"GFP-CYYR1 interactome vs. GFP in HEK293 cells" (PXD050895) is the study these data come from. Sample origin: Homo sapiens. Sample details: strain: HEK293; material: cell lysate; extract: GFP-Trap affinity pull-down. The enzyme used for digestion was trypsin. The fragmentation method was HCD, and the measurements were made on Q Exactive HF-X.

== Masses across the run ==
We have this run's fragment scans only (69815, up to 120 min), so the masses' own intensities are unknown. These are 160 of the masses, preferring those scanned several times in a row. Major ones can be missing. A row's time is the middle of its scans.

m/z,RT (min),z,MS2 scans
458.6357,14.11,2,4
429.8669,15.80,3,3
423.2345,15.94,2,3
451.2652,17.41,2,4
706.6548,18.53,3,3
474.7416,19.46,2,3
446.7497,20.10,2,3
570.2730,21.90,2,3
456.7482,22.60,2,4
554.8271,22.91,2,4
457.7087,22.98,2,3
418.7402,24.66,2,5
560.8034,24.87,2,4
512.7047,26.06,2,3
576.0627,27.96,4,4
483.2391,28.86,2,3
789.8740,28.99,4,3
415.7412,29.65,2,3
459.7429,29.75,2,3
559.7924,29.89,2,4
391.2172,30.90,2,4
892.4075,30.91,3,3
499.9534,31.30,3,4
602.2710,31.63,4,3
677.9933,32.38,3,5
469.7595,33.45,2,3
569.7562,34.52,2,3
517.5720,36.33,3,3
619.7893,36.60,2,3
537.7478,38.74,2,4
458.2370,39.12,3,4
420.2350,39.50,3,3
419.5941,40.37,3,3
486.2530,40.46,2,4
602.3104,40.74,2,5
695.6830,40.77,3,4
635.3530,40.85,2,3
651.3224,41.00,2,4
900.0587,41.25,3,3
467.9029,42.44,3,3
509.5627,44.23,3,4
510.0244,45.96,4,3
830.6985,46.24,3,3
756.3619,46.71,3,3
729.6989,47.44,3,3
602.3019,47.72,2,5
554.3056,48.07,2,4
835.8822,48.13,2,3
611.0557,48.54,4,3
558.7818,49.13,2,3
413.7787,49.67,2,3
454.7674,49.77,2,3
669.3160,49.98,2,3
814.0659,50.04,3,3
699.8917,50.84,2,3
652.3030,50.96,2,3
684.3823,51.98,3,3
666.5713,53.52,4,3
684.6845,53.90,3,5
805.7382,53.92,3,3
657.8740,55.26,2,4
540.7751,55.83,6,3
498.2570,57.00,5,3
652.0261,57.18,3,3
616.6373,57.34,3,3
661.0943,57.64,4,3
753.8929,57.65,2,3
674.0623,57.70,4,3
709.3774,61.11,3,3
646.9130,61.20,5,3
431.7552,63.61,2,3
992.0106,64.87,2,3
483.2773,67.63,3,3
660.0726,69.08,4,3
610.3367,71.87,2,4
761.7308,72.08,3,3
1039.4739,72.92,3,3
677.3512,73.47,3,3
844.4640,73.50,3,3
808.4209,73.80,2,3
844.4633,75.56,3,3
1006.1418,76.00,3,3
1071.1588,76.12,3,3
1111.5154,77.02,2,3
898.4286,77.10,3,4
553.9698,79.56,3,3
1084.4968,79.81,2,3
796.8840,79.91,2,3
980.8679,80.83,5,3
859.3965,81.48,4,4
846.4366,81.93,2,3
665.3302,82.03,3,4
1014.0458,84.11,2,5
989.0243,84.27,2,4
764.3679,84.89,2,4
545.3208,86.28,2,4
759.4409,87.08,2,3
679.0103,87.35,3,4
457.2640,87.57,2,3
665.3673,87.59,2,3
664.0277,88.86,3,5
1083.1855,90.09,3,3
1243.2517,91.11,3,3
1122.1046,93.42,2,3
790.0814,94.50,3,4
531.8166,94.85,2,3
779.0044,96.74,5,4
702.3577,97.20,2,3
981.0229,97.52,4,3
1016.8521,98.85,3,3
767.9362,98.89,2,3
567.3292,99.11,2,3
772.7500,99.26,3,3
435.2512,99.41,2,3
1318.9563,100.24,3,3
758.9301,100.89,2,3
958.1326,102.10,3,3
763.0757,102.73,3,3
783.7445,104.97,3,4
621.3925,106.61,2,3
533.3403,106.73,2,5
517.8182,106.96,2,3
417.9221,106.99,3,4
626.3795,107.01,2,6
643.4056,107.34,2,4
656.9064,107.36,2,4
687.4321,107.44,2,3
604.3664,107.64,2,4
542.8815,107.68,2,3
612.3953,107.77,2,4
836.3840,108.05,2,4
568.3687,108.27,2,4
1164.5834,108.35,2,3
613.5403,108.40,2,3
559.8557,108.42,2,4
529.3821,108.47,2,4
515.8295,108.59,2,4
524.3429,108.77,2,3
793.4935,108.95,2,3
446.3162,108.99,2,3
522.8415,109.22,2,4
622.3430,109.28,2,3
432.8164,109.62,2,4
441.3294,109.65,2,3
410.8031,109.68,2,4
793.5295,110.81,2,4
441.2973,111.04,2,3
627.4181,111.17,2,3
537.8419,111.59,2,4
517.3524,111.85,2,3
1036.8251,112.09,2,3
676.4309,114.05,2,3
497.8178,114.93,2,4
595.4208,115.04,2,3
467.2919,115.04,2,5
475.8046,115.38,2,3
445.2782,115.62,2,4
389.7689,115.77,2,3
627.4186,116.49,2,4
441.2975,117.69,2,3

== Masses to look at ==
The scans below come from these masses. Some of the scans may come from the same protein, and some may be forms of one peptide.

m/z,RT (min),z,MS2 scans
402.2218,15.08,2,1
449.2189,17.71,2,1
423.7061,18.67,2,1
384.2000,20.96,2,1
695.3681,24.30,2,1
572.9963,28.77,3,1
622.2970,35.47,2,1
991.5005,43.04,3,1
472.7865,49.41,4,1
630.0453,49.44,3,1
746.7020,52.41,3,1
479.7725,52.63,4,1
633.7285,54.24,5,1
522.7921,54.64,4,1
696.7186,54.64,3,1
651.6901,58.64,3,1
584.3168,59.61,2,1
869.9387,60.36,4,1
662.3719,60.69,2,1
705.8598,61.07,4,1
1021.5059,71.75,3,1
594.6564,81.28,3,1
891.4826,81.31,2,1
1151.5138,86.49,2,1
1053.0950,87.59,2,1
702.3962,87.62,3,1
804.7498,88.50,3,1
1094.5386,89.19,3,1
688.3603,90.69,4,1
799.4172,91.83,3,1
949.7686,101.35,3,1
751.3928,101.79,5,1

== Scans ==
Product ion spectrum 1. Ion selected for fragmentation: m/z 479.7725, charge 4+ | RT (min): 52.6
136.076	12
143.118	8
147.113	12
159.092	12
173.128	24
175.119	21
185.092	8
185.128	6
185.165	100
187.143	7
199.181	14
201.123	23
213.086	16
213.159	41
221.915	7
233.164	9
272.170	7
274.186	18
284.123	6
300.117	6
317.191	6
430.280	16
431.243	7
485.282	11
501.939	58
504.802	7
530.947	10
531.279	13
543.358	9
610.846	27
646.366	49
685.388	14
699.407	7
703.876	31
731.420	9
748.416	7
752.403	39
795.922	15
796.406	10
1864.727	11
Candidate: LVLSPDAPDRATHLIAAR (99%)
From: RNA polymerase II subunit A C-terminal domain phosphatase (CTDP1, Q9Y5B0)
What each peak is:
173.13 → internal LS-CO
175.12 → y1+
185.09 → internal SP
185.13 → internal IA
185.17 → a2+
201.12 → internal LS
213.09 → internal PD
213.16 → b2+
284.12 → internal PDA
300.12 → internal SPD
317.19 → y3+
430.28 → y4+
431.24 → y12+++
501.94 → y14+++
504.80 → y9++
530.95 → y15+++
531.28 → y15+++ M+1
543.36 → y5+
610.85 → y11++
646.37 → y12++
703.88 → y13++
752.40 → y14++
795.92 → y15++

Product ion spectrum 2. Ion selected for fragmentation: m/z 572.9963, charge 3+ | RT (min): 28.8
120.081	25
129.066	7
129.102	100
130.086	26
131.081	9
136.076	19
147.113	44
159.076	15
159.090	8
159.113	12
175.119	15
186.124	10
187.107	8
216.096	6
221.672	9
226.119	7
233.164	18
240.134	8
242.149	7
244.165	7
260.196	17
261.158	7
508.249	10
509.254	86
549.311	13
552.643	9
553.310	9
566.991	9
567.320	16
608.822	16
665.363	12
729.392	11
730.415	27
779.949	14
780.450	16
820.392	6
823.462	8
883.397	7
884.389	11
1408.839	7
Candidate: ASVKRPYTNAQIQIK (99%)
From: Cell division cycle 7-related protein kinase (CDC7, O00311)
What each peak is:
129.10 → y1-H2O+
130.09 → y1-NH3+
131.08 → a2+
136.08 → immonium Y
147.11 → y1+
159.08 → b2+
240.13 → b3-H2O+
260.20 → y2+
549.31 → y14+++
566.99 → p-H2O+++
567.32 → p-NH3+++
608.82 → b11++
665.36 → b12++
729.39 → b13++
730.42 → y12++
779.95 → y13++
780.45 → y13++ M+1
823.46 → y14++

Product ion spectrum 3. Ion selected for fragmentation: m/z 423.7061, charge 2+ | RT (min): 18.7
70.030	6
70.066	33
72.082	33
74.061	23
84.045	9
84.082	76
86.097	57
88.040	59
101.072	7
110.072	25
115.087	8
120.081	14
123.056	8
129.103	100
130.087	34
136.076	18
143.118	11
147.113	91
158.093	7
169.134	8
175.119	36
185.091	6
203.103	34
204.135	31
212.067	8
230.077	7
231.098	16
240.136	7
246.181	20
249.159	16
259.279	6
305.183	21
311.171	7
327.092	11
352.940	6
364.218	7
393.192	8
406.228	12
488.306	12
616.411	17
Candidate: not identified

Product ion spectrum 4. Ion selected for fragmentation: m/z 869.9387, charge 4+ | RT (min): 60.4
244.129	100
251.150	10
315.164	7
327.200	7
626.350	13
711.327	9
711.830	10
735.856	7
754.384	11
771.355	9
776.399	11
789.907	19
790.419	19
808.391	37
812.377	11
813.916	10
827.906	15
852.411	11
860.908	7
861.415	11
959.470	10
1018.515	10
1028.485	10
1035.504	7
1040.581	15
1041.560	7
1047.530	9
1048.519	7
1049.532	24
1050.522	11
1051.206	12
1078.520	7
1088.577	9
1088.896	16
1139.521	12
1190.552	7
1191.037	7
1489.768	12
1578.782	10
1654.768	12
Candidate: ITNVLLSKLDSDNDDAVRGLGMNNLPSNYTAR (60%)
From: DNA-binding protein RFX7 (RFX7, Q2KHR2), if the peptide is right
What each peak is:
754.38 → y14++
808.39 → y7+
1018.52 → y9-NH3+
1035.50 → y9+
1190.55 → y22++

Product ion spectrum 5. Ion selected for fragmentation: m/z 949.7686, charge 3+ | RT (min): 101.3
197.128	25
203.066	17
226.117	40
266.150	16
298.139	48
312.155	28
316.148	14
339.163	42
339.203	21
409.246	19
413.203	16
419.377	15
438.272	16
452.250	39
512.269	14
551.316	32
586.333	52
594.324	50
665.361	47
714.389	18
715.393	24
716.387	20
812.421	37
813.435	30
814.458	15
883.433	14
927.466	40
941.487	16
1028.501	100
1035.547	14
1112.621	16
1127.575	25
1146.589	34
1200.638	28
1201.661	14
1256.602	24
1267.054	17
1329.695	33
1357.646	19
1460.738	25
Candidate: no confident match

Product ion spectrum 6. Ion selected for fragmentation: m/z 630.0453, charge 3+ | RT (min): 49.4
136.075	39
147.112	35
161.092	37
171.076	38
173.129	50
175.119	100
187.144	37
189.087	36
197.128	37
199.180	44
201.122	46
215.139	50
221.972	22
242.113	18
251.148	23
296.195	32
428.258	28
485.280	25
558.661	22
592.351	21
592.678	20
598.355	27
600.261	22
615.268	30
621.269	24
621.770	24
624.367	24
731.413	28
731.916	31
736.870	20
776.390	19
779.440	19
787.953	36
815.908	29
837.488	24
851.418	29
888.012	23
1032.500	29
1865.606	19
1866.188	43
Candidate: ITVLEALRHPIQVSRR (90%)
From: ATPase family AAA domain-containing protein 3A (ATAD3A, Q9NVI7) (or a close relative)
What each peak is:
175.12 → y1+
187.14 → a2+
197.13 → b2-H2O+
215.14 → b2+
296.20 → b3-H2O+
428.26 → y7++
558.66 → y14+++
624.37 → p-NH3+++
731.41 → y12++
731.92 → y12++ M+1
779.44 → y13-NH3++
787.95 → y13++
837.49 → y14++
888.01 → y15++

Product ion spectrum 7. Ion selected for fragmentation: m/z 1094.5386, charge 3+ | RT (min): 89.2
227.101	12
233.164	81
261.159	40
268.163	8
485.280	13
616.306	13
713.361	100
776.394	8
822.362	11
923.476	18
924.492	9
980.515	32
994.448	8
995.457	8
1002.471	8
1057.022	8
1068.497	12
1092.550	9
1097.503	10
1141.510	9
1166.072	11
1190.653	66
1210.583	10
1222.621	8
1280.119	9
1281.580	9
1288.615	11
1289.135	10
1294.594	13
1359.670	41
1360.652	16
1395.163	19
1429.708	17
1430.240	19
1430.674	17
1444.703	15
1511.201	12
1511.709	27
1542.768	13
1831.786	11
Candidate: FIYGNQDLFATSQSKEFDPLGPLPPGWEK (90%)
From: E3 ubiquitin-protein ligase Itchy homolog (ITCH, Q96J02)
What each peak is:
233.16 → a2+
261.16 → b2+
268.16 → internal PLG
616.31 → y5+
713.36 → y6+
980.52 → y9+
1057.02 → y19++
1092.55 → y20++
1166.07 → y21++
1190.65 → y11+
1222.62 → y22++
1280.12 → y23++
1429.71 → y26++

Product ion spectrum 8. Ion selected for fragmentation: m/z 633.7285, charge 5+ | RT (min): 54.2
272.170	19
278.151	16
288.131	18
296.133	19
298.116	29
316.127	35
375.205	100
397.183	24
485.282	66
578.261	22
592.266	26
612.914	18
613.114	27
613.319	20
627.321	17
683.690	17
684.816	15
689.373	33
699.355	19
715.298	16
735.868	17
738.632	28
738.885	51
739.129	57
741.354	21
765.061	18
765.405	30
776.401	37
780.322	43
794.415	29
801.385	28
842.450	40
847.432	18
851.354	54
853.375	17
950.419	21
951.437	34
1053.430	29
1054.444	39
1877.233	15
Candidate: NVTGHYISPFHDIPLKVNSKEENGIPMK (60%)
From: Inorganic pyrophosphatase 2, mitochondrial (PPA2, Q9H2U2), if the peptide is right
What each peak is:
278.15 → y2+
375.21 → y3+
683.69 → y18+++
684.82 → b12++
741.35 → b13++
765.06 → y20+++
842.45 → y15++

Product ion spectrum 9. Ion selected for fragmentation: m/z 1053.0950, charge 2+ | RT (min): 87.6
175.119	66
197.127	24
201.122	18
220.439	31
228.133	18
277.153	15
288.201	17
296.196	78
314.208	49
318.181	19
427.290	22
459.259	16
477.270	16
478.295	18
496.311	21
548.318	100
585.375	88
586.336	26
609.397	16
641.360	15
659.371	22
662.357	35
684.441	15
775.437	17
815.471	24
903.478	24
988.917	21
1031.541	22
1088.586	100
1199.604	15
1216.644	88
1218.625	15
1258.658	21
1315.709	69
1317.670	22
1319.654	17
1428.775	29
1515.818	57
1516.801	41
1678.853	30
Candidate: ITVLYSLVQGQQLNPYLR (99%)
From: Ubiquitin-protein ligase E3A (UBE3A, Q05086)
What each peak is:
175.12 → y1+
197.13 → b2-H2O+
201.12 → internal TV
228.13 → internal VQ
277.15 → internal LY
288.20 → y2+
296.20 → b3-H2O+
314.21 → b3+
427.29 → b4+
477.27 → internal TVLY
548.32 → y4+
659.37 → b6-H2O+
662.36 → y5+
775.44 → y6+
1088.59 → y9+
1199.60 → y10-NH3+
1216.64 → y10+
1315.71 → y11+
1428.78 → y12+
1515.82 → y13+

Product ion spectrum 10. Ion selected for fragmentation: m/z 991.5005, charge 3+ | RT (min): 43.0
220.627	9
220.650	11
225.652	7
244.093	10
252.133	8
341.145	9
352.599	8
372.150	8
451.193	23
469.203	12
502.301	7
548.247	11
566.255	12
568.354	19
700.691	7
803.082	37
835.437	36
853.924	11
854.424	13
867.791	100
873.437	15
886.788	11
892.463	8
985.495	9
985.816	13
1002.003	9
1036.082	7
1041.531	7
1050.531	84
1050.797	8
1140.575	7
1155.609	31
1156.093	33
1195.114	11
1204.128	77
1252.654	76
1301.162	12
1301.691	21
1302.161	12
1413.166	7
Candidate: GEGAGPPPPLPPAQPGAEGGGDRGLGDRPAPK (90%)
From: ATPase family AAA domain-containing protein 3A (ATAD3A, Q9NVI7) (or a close relative)
What each peak is:
244.09 → b3+
252.13 → internal GPP
372.15 → b5+
451.19 → b6-H2O+
469.20 → b6+
502.30 → internal PPPPL
548.25 → b7-H2O+
566.26 → b7+
568.35 → y5+
853.92 → y18++
854.42 → y18++ M+1
873.44 → b10+
985.50 → p-H2O+++
985.82 → p-NH3+++
1002.00 → y21++
1041.53 → y22-H2O++
1050.53 → y22++
1155.61 → y24++
1195.11 → y25-H2O++
1204.13 → y25++
1252.65 → y26++
1301.16 → y27++

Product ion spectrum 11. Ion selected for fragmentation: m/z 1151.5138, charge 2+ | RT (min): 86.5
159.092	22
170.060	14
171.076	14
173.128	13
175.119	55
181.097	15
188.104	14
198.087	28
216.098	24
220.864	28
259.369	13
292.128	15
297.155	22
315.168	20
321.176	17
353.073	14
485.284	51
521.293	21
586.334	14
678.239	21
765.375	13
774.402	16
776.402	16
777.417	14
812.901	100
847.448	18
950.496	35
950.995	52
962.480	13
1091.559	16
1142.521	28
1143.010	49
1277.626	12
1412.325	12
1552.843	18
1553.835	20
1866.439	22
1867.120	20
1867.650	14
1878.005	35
Candidate: [-17.0265]-QSNSYDMFMRGEEILSGAQR (60%)
From: Aspartate--tRNA ligase, cytoplasmic (DARS1, P14868), if the peptide is right
What each peak is:
171.08 → a2+
175.12 → y1+
198.09 → internal SGA-H2O
216.10 → internal SGA
678.24 → b6+
812.90 → y14++
1142.52 → p-H2O++
1143.01 → p-NH3++

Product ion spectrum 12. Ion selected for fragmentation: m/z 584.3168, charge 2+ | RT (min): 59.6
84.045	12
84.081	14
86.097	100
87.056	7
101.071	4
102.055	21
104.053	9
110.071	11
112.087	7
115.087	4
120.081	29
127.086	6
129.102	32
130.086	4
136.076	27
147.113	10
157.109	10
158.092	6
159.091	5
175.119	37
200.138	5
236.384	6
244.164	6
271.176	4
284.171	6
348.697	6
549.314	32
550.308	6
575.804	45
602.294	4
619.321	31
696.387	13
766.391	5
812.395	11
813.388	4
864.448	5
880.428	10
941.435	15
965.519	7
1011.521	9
Candidate: RFSLDFNLR (99%)
From: Transcriptional repressor protein YY1 (YY1, P25490) (or a close relative)
What each peak is:
86.10 → immonium L/I
87.06 → immonium N
112.09 → immonium R-NH3
120.08 → immonium F
157.11 → y1-H2O+
158.09 → y1-NH3+
175.12 → y1+
271.18 → y2-NH3+
549.31 → y4+
575.80 → p-NH3++
602.29 → b5-NH3+
619.32 → b5+
766.39 → b6+
864.45 → y7+
880.43 → b7+
1011.52 → y8+

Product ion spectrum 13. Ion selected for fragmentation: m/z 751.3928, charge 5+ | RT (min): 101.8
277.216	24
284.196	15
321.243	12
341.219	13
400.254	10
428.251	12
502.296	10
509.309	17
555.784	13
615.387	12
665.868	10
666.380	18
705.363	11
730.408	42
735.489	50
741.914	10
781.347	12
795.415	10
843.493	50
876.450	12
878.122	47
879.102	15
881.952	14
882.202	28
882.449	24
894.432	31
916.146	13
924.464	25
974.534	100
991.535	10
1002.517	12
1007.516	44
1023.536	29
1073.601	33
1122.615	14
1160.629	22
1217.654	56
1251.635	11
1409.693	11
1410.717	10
Candidate: GGLSDDHVLILPIGHYQSVVELSAEVVEEVEKYK with an M+1 precursor (80%)
From: CWF19-like protein 1 (CWF19L1, Q69YN2), if the peptide is right
What each peak is:
665.87 → b13++
666.38 → y5+
705.36 → y12++
781.35 → b8+
795.42 → y6+
878.12 → y23+++
894.43 → b9+
924.46 → y7+
1007.52 → b10+
1023.54 → y8+
1122.62 → y9+
1217.65 → b12+
1251.64 → y10+

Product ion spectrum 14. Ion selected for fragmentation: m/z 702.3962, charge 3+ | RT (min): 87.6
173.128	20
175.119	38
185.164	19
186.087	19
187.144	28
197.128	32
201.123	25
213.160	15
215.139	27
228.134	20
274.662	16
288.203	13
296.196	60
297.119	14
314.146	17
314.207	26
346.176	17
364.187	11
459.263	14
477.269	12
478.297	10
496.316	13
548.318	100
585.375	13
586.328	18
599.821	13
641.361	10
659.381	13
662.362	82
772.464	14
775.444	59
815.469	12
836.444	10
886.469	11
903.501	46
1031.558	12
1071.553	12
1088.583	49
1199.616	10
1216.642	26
Same neutral mass as scan 9, at another charge and at about the same time. The peaks in common include that scan's b3+, y1+, y2+, y4+, y5+, y6+, y9+ and y10+.
Candidate: ITVLYSLVQGQQLNPYLR (99%)
From: Ubiquitin-protein ligase E3A (UBE3A, Q05086)
What each peak is:
173.13 → internal TV-CO
175.12 → y1+
185.16 → internal VL-CO
186.09 → internal QG
187.14 → a2+
197.13 → b2-H2O+
201.12 → internal TV
213.16 → internal VL
215.14 → b2+
228.13 → internal VQ
274.66 → y4++
288.20 → y2+
296.20 → b3-H2O+
314.15 → internal QGQ
314.21 → b3+
346.18 → internal LYS-H2O
364.19 → internal LYS
477.27 → internal TVLY
548.32 → y4+
659.38 → b6-H2O+
662.36 → y5+
772.46 → b7-H2O+
775.44 → y6+
886.47 → y7-NH3+
903.50 → y7+
1031.56 → y8+
1071.55 → y9-NH3+
1088.58 → y9+
1199.62 → y10-NH3+
1216.64 → y10+

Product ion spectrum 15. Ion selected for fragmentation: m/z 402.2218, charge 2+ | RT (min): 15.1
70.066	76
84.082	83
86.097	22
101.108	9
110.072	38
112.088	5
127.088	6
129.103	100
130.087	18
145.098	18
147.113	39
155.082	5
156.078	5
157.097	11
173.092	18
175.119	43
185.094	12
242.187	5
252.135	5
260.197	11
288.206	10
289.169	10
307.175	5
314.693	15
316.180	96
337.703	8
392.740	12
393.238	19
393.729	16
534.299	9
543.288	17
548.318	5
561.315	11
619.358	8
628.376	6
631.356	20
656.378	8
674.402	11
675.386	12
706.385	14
Candidate: PSASASRK (99%)
From: Aspartate--tRNA ligase, cytoplasmic (DARS1, P14868)
What each peak is:
70.07 → immonium P
84.08 → immonium K-NH3
101.11 → immonium K
112.09 → immonium R-NH3
129.10 → y1-H2O+
130.09 → y1-NH3+
147.11 → y1+
157.10 → a2+
185.09 → b2+
548.32 → y5+
619.36 → y6+
706.39 → y7+

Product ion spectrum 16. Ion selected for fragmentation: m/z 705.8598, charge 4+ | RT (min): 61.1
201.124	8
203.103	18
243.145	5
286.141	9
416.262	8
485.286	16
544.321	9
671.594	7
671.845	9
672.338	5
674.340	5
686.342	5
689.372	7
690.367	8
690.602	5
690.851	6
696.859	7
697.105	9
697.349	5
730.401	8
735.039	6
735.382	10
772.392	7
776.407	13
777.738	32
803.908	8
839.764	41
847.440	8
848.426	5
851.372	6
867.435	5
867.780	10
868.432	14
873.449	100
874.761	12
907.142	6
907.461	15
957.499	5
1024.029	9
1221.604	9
Candidate: TTTWQRPTLESVRNYEQWQLQR (99%)
From: E3 ubiquitin-protein ligase Itchy homolog (ITCH, Q96J02)
What each peak is:
203.10 → b2+
286.14 → b3-H2O+
416.26 → y3+
544.32 → y4+
730.40 → y5+
777.74 → y18+++
803.91 → y12++
839.76 → y19+++
868.43 → y13++
873.45 → y20+++
1024.03 → y16++

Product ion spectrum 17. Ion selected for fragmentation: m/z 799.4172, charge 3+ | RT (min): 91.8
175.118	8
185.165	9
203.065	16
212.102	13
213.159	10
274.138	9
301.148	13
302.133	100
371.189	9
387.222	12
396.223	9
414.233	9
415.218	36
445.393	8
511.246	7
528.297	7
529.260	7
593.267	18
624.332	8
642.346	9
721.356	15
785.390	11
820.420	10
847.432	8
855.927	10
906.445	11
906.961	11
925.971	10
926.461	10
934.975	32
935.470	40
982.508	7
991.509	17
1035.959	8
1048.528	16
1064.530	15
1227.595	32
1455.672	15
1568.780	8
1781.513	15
Candidate: SDVLLGTAALDIYETLKSNNMK (99%)
From: E3 ubiquitin-protein ligase Itchy homolog (ITCH, Q96J02)
What each peak is:
185.17 → internal VL-CO
203.07 → b2+
213.16 → internal VL
274.14 → a3+
301.15 → internal GTAA
302.13 → b3+
371.19 → internal AALD
387.22 → a4+
415.22 → b4+
528.30 → b5+
593.27 → y5+
721.36 → y6+
820.42 → y14++
847.43 → y15-NH3++
855.93 → y15++
906.45 → y16++
925.97 → y17-H2O++
926.46 → y17-NH3++
934.98 → y17++
935.47 → y17++ M+1
982.51 → y18-H2O++
991.51 → y18++
1064.53 → y9+
1227.60 → y10+
1568.78 → y13+

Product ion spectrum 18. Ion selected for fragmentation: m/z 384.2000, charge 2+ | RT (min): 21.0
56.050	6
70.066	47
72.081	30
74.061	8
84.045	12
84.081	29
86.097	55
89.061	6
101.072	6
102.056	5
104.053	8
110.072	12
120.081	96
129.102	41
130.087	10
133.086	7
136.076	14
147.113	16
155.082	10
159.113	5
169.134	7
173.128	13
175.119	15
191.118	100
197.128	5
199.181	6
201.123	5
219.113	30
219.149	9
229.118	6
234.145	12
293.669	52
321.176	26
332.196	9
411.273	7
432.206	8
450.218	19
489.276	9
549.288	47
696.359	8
Candidate: AFVESSK (99%)
From: Transcriptional repressor protein YY1 (YY1, P25490) (or a close relative)
What each peak is:
72.08 → immonium V
84.05 → immonium E-H2O
84.08 → immonium K-NH3
102.06 → immonium E
120.08 → immonium F
129.10 → y1-H2O+
130.09 → y1-NH3+
147.11 → y1+
191.12 → a2+
201.12 → internal VE-CO
219.11 → b2+
229.12 → internal VE
234.15 → y2+
321.18 → y3+
432.21 → y4-H2O+
450.22 → y4+
549.29 → y5+
696.36 → y6+

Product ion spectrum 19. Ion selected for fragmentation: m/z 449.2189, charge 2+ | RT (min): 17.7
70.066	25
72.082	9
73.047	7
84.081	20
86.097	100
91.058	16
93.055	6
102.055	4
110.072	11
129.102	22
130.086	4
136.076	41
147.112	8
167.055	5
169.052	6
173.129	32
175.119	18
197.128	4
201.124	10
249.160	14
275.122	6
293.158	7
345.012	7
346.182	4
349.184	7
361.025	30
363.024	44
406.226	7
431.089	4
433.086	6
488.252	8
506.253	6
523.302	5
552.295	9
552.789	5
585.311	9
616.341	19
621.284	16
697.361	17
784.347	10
Candidate: IYDSNTGK (99%)
From: RNA polymerase II subunit A C-terminal domain phosphatase (CTDP1, Q9Y5B0)
What each peak is:
84.08 → immonium K-NH3
86.10 → immonium L/I
129.10 → y1-H2O+
130.09 → y1-NH3+
136.08 → immonium Y
147.11 → y1+
249.16 → a2+
488.25 → y5-H2O+
506.25 → y5+
621.28 → y6+
784.35 → y7+

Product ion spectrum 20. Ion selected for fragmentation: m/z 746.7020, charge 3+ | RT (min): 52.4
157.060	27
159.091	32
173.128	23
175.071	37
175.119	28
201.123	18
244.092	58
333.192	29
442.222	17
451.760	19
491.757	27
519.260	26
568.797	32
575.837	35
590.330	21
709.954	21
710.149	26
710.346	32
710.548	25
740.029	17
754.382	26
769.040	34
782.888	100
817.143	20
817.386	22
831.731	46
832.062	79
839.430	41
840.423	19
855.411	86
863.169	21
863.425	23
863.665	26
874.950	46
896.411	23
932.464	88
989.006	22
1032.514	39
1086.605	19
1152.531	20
Candidate: SSSLDALGPTRKEEEASFWK (90%)
From: Uncharacterized protein C1orf198 (C1orf198, Q9H425)
What each peak is:
157.06 → b2-H2O+
159.09 → immonium W
173.13 → internal SL-CO
175.07 → b2+
201.12 → internal SL
244.09 → b3-H2O+
333.19 → y2+
754.38 → y12++
782.89 → y13++
839.43 → y14++
874.95 → y15++
896.41 → y7+
932.46 → y16++
989.01 → y17++
1032.51 → y18++

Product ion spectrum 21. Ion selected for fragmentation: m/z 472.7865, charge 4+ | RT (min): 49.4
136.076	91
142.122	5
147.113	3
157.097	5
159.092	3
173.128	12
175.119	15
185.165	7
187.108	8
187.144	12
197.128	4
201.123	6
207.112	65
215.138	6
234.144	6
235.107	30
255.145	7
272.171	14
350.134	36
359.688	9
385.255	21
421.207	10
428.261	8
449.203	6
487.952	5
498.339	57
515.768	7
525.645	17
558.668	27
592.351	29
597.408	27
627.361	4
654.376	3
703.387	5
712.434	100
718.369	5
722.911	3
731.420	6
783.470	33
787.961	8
Same neutral mass as scan 6, in a different charge state and at about the same time. Shared peaks include that scan's b2+, y1+, y7++, y12++, y13++ and y14+++.
Candidate: ITVLEALRHPIQVSRR (90%)
From: ATPase family AAA domain-containing protein 3A (ATAD3A, Q9NVI7) (or a close relative)
What each peak is:
175.12 → y1+
187.14 → a2+
197.13 → b2-H2O+
215.14 → b2+
428.26 → y7++
487.95 → y12+++
525.65 → y13+++
558.67 → y14+++
592.35 → y15+++
722.91 → y12-NH3++
731.42 → y12++
787.96 → y13++
Probably co-isolated: YADVIIPR [z=2] - b2+ 235.11, y2+ 272.17, b3+ 350.13, y3+ 385.26, b4+ 449.20, y4+ 498.34, y5+ 597.41, y6+ 712.43, y7+ 783.47

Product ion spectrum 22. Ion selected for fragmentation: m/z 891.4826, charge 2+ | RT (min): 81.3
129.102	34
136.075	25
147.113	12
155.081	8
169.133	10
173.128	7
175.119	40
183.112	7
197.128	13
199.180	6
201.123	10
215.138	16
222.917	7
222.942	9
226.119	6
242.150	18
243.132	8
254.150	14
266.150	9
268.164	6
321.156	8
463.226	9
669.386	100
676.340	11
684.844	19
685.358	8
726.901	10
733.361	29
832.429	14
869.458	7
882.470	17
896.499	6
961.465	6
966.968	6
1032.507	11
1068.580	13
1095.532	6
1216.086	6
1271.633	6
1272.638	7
Candidate: ISEDLRATLNAFLYR (90%)
From: ATPase family AAA domain-containing protein 3A (ATAD3A, Q9NVI7) (or a close relative)
What each peak is:
136.08 → immonium Y
173.13 → a2+
175.12 → y1+
183.11 → b2-H2O+
197.13 → internal TL-H2O
201.12 → b2+
215.14 → internal TL
321.16 → y2-NH3+
669.39 → y11++
726.90 → y12++
882.47 → p-H2O++
896.50 → y7+
1068.58 → y9+

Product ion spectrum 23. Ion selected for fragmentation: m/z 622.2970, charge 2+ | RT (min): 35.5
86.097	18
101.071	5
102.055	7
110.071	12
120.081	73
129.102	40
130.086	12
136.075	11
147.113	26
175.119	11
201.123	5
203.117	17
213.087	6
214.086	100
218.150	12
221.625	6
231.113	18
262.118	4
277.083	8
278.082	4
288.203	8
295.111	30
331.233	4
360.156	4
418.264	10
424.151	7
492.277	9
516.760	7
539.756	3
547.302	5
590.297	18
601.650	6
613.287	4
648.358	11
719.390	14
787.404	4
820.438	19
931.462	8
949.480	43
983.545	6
Candidate: none found

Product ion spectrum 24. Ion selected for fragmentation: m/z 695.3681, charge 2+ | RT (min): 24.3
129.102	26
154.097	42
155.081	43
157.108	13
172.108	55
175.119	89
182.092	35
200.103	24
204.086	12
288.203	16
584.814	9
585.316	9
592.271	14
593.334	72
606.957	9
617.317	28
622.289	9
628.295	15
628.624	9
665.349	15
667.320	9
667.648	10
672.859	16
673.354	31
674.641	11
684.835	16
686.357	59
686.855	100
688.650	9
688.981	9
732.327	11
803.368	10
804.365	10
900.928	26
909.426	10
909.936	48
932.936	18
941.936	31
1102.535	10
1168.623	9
Candidate: RATVEREMELR (90%)
From: ATPase family AAA domain-containing protein 3A (ATAD3A, Q9NVI7) (or a close relative)
What each peak is:
157.11 → y1-H2O+
175.12 → y1+
288.20 → y2+
617.32 → y10++
686.36 → p-H2O++
686.86 → p-NH3++
1102.54 → b9+

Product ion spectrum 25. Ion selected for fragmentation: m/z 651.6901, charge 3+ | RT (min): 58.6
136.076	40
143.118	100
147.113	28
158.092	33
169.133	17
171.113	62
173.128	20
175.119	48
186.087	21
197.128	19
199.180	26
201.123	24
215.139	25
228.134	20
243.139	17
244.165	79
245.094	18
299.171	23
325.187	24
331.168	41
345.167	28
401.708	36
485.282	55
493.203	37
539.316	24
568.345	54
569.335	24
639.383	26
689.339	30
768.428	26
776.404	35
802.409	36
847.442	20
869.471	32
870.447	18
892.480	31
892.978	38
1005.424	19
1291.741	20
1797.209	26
Candidate: no confident match

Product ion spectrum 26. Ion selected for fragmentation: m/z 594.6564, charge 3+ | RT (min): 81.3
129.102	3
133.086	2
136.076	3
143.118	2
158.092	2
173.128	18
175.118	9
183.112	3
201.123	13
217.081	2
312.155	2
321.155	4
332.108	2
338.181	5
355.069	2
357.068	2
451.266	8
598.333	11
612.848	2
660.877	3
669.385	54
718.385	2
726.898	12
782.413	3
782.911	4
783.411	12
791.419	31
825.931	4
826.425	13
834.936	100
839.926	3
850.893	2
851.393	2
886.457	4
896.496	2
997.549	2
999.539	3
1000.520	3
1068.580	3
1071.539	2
The same neutral mass as scan 22, at another charge and at about the same time. The peaks in common include that scan's b2+, y1+, y7+, y9+ and y12++.
Candidate: ISEDLRATLNAFLYR (99%)
From: ATPase family AAA domain-containing protein 3A (ATAD3A, Q9NVI7) (or a close relative)
What each peak is:
136.08 → immonium Y
158.09 → y1-NH3+
173.13 → a2+
175.12 → y1+
183.11 → b2-H2O+
201.12 → b2+
217.08 → internal SE
312.16 → b3-H2O+
321.16 → y2-NH3+
332.11 → internal SED
338.18 → y2+
451.27 → y3+
598.33 → y4+
612.85 → y10++
660.88 → y11-NH3++
718.39 → y12-NH3++
726.90 → y12++
782.41 → y13-H2O++
782.91 → y13-NH3++
783.41 → y6+
791.42 → y13++
825.93 → y14-H2O++
826.43 → y14-NH3++
834.94 → y14++
886.46 → b8+
896.50 → y7+
997.55 → y8+
999.54 → b9+
1068.58 → y9+

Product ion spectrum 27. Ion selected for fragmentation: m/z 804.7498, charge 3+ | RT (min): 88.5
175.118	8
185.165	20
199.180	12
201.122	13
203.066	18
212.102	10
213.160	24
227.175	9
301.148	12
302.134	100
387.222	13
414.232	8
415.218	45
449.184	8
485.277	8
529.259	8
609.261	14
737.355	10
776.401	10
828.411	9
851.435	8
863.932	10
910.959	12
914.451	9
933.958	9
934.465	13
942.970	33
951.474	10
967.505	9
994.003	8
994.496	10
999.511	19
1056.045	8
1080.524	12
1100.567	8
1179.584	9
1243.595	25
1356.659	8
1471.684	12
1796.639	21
Against scan 17, the neutral mass is about 16.00 Da heavier. Recurring here: scan 17's b2+, b3+ and b4+. Shifted by that mass, divided by the ion's charge: that scan's y5+ to 609.26, y6+ to 737.36, y9+ to 1080.52, y10+ to 1243.60, y14++ to 828.41.
Candidate: SDVLLGTAALDIYETLKSNNM[+15.9949]K (99%)
From: E3 ubiquitin-protein ligase Itchy homolog (ITCH, Q96J02)
What each peak is:
185.17 → internal VL-CO
199.18 → internal LL-CO
203.07 → b2+
213.16 → internal VL
227.18 → internal LL
301.15 → internal GTAA
302.13 → b3+
387.22 → a4+
415.22 → b4+
609.26 → y5+
737.36 → y6+
828.41 → y14++
863.93 → y15++
914.45 → y16++
933.96 → y17-H2O++
934.47 → y8-NH3+
942.97 → y17++
951.47 → y8+
967.51 → y18-CH4SO++
994.00 → b19-H2O++
994.50 → b19-NH3++
999.51 → y18++
1056.05 → y19++
1080.52 → y9+
1179.58 → y10-CH4SO+
1243.60 → y10+
1356.66 → y11+
1471.68 → y12+

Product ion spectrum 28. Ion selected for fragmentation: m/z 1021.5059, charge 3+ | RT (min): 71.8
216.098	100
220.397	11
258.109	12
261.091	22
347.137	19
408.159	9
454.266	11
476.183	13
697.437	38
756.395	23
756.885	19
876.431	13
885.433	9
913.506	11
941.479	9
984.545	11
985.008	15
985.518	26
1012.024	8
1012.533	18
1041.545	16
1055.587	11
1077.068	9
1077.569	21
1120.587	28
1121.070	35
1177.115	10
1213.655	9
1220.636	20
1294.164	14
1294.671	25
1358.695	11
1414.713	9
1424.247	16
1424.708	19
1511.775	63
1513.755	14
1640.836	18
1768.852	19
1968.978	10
Candidate: SQMEFSISALSIQEPSNGTAASEPRPLSK (99%)
From: Uncharacterized protein C1orf198 (C1orf198, Q9H425)
What each peak is:
216.10 → b2+
258.11 → internal QE
261.09 → internal ME
347.14 → b3+
408.16 → internal MEF
476.18 → b4+
697.44 → y6+
756.40 → y15++
876.43 → y17-NH3++
913.51 → y8+
941.48 → y18++
984.55 → y9+
985.01 → y19++
985.52 → y19++ M+1
1041.55 → y20++
1055.59 → y10+
1077.07 → y21++
1077.57 → y21++ M+1
1120.59 → y22++
1177.12 → y23++
1213.66 → y12+
1220.64 → y24++
1294.16 → y25++
1294.67 → y25++ M+1
1358.70 → y26++
1414.71 → y14+
1511.78 → y15+
1640.84 → y16+
1768.85 → y17+
1968.98 → y19+

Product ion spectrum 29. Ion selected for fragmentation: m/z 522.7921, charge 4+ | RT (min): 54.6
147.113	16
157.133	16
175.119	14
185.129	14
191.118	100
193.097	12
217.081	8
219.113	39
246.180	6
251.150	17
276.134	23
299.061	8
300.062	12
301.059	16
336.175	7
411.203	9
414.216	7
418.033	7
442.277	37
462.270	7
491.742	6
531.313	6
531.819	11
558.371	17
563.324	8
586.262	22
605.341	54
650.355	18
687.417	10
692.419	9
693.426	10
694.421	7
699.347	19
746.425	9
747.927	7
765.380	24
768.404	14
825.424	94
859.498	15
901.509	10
Candidate: FAANINKESIVDVEGVVRK (90%)
From: Aspartate--tRNA ligase, cytoplasmic (DARS1, P14868)
What each peak is:
147.11 → y1+
191.12 → a2+
219.11 → b2+
558.37 → y5+
687.42 → y6+
901.51 → y8+
Probably co-isolated: LHYGDLTDSTCLVK [z=3] - y2+ 246.18, b2+ 251.15, b3+ 414.22, y5+ 563.32, b5+ 586.26, y6+ 650.36, b6+ 699.35, y7+ 765.38

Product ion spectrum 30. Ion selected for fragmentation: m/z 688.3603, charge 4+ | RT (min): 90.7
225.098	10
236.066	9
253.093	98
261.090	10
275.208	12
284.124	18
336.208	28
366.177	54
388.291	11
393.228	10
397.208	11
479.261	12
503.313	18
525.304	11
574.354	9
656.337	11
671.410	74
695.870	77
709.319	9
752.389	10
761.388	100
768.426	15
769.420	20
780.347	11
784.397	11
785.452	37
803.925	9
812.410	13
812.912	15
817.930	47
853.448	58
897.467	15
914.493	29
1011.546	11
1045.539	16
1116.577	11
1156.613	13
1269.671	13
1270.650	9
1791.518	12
Candidate: DHIIDDALVRLEMIAMENPADLKK (99%)
From: Ubiquitin-protein ligase E3A (UBE3A, Q05086)
What each peak is:
225.10 → a2+
253.09 → b2+
261.09 → internal EM
275.21 → y2+
284.12 → internal PAD
336.21 → y6++
366.18 → b3+
388.29 → y3+
393.23 → y7++
397.21 → internal PADL
479.26 → b4+
503.31 → y4+
525.30 → internal PADLK
574.35 → y5+
671.41 → y6+
695.87 → b12++
709.32 → b6+
752.39 → b13-H2O++
761.39 → b13++
768.43 → y7-NH3+
780.35 → b7+
785.45 → y7+
817.93 → b14++
853.45 → b15++
897.47 → y8-NH3+
914.49 → y8+
1045.54 → y9+
1116.58 → y10+

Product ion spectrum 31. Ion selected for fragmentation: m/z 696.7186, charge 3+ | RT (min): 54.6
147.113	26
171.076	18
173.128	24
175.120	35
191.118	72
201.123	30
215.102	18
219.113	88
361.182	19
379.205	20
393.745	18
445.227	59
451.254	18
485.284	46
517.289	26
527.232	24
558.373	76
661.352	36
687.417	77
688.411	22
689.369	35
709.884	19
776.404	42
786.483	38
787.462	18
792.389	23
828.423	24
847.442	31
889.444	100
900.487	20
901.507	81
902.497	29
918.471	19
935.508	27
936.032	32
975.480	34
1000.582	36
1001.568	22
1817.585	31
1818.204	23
The same neutral mass as scan 29, at another charge and at about the same time. Shared peaks include scan 29's b2+, y1+, y5+, y6+ and y8+.
Candidate: FAANINKESIVDVEGVVRK (90%)
From: Aspartate--tRNA ligase, cytoplasmic (DARS1, P14868)
What each peak is:
147.11 → y1+
173.13 → internal SI-CO
191.12 → a2+
201.12 → internal SI
215.10 → internal VD
219.11 → b2+
393.75 → y7++
451.25 → y8++
558.37 → y5+
687.42 → y6+
786.48 → y7+
901.51 → y8+
935.51 → y17++
975.48 → b9+
1000.58 → y9+

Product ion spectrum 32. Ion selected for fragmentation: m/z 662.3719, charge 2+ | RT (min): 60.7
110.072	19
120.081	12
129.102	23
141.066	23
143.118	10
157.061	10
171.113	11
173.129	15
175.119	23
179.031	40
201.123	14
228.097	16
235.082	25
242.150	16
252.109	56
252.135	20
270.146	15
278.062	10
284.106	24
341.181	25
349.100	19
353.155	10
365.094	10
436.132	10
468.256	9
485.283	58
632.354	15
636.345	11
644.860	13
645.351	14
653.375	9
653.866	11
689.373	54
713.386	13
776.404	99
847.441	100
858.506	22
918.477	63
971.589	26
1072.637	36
Candidate: NHTLSELLQLR (90%)
From: E3 ubiquitin-protein ligase TRIM47 (TRIM47, Q96LD4)
What each peak is:
110.07 → immonium H
175.12 → y1+
235.08 → b2-NH3+
252.11 → b2+
353.16 → b3+
653.87 → p-NH3++
858.51 → y7+
971.59 → y8+
1072.64 → y9+

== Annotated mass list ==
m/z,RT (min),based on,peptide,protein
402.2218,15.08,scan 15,PSASASRK,DARS1
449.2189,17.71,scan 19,IYDSNTGK,CTDP1
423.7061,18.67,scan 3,unassigned,-
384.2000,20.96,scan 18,AFVESSK,YY1 (or a close relative)
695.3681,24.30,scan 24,RATVEREMELR,ATAD3A (or a close relative)
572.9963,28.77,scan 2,ASVKRPYTNAQIQIK,CDC7
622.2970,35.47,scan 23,unassigned,-
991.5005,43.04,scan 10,GEGAGPPPPLPPAQPGAEGGGDRGLGDRPAPK,ATAD3A (or a close relative)
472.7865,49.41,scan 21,ITVLEALRHPIQVSRR,ATAD3A (or a close relative)
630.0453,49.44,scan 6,ITVLEALRHPIQVSRR,ATAD3A (or a close relative)
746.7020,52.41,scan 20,SSSLDALGPTRKEEEASFWK,C1orf198
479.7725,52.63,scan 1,LVLSPDAPDRATHLIAAR,CTDP1
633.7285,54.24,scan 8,NVTGHYISPFHDIPLKVNSKEENGIPMK (uncertain),"PPA2, if the peptide is right"
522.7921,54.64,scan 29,FAANINKESIVDVEGVVRK,DARS1
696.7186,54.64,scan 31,FAANINKESIVDVEGVVRK,DARS1
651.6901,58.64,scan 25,unassigned,-
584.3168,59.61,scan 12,RFSLDFNLR,YY1 (or a close relative)
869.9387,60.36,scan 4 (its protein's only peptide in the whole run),ITNVLLSKLDSDNDDAVRGLGMNNLPSNYTAR (uncertain),"RFX7, if the peptide is right (rests on one peptide)"
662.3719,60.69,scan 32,NHTLSELLQLR,TRIM47
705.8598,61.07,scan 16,TTTWQRPTLESVRNYEQWQLQR,ITCH
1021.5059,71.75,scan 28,SQMEFSISALSIQEPSNGTAASEPRPLSK,C1orf198
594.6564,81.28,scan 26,ISEDLRATLNAFLYR,ATAD3A (or a close relative)
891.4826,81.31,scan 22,ISEDLRATLNAFLYR,ATAD3A (or a close relative)
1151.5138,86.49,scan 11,[-17.0265]-QSNSYDMFMRGEEILSGAQR (uncertain),"DARS1, if the peptide is right"
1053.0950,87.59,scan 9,ITVLYSLVQGQQLNPYLR,UBE3A
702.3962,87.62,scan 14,ITVLYSLVQGQQLNPYLR,UBE3A
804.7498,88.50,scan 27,SDVLLGTAALDIYETLKSNNM[+15.9949]K,ITCH
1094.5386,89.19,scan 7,FIYGNQDLFATSQSKEFDPLGPLPPGWEK,ITCH
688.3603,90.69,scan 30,DHIIDDALVRLEMIAMENPADLKK,UBE3A
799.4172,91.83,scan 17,SDVLLGTAALDIYETLKSNNMK,ITCH
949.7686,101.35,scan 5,unassigned,-
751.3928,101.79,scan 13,GGLSDDHVLILPIGHYQSVVELSAEVVEEVEKYK with an M+1 precursor (uncertain),"CWF19L1, if the peptide is right"

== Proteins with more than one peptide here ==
- Scans 1 and 19: 2 peptides of RNA polymerase II subunit A C-terminal domain phosphatase (CTDP1, Q9Y5B0). These scans cover residues 671-688 and 773-780 of its 961 residues.
- Scans 6, 10, 21, 22, 24 and 26: 4 peptides of ATPase family AAA domain-containing protein 3A (ATAD3A, Q9NVI7). These scans cover residues 13-44, 171-181, 291-306 and 425-439 of its 586 residues. Each could also come from a close relative.
- Scans 7, 16, 17 and 27: 3 peptides of E3 ubiquitin-protein ligase Itchy homolog (ITCH, Q96J02). These scans cover residues 91-112, 383-404 and 418-446 of its 903 residues.
- Scans 9, 14 and 30: 2 peptides of Ubiquitin-protein ligase E3A (UBE3A, Q05086). These scans cover residues 507-524 and 530-553 of its 875 residues.
- Scans 12 and 18: 2 peptides of Transcriptional repressor protein YY1 (YY1, P25490). These scans cover residues 333-339 and 363-371 of its 414 residues. Each could also come from a close relative.
- Scans 15, 29 and 31: 2 peptides of Aspartate--tRNA ligase, cytoplasmic (DARS1, P14868). These scans cover residues 2-9 and 104-122 of its 501 residues. Scan 11 may belong here too.
- Scans 20 and 28: 2 peptides of Uncharacterized protein C1orf198 (C1orf198, Q9H425). These scans cover residues 129-157 and 173-192 of its 327 residues.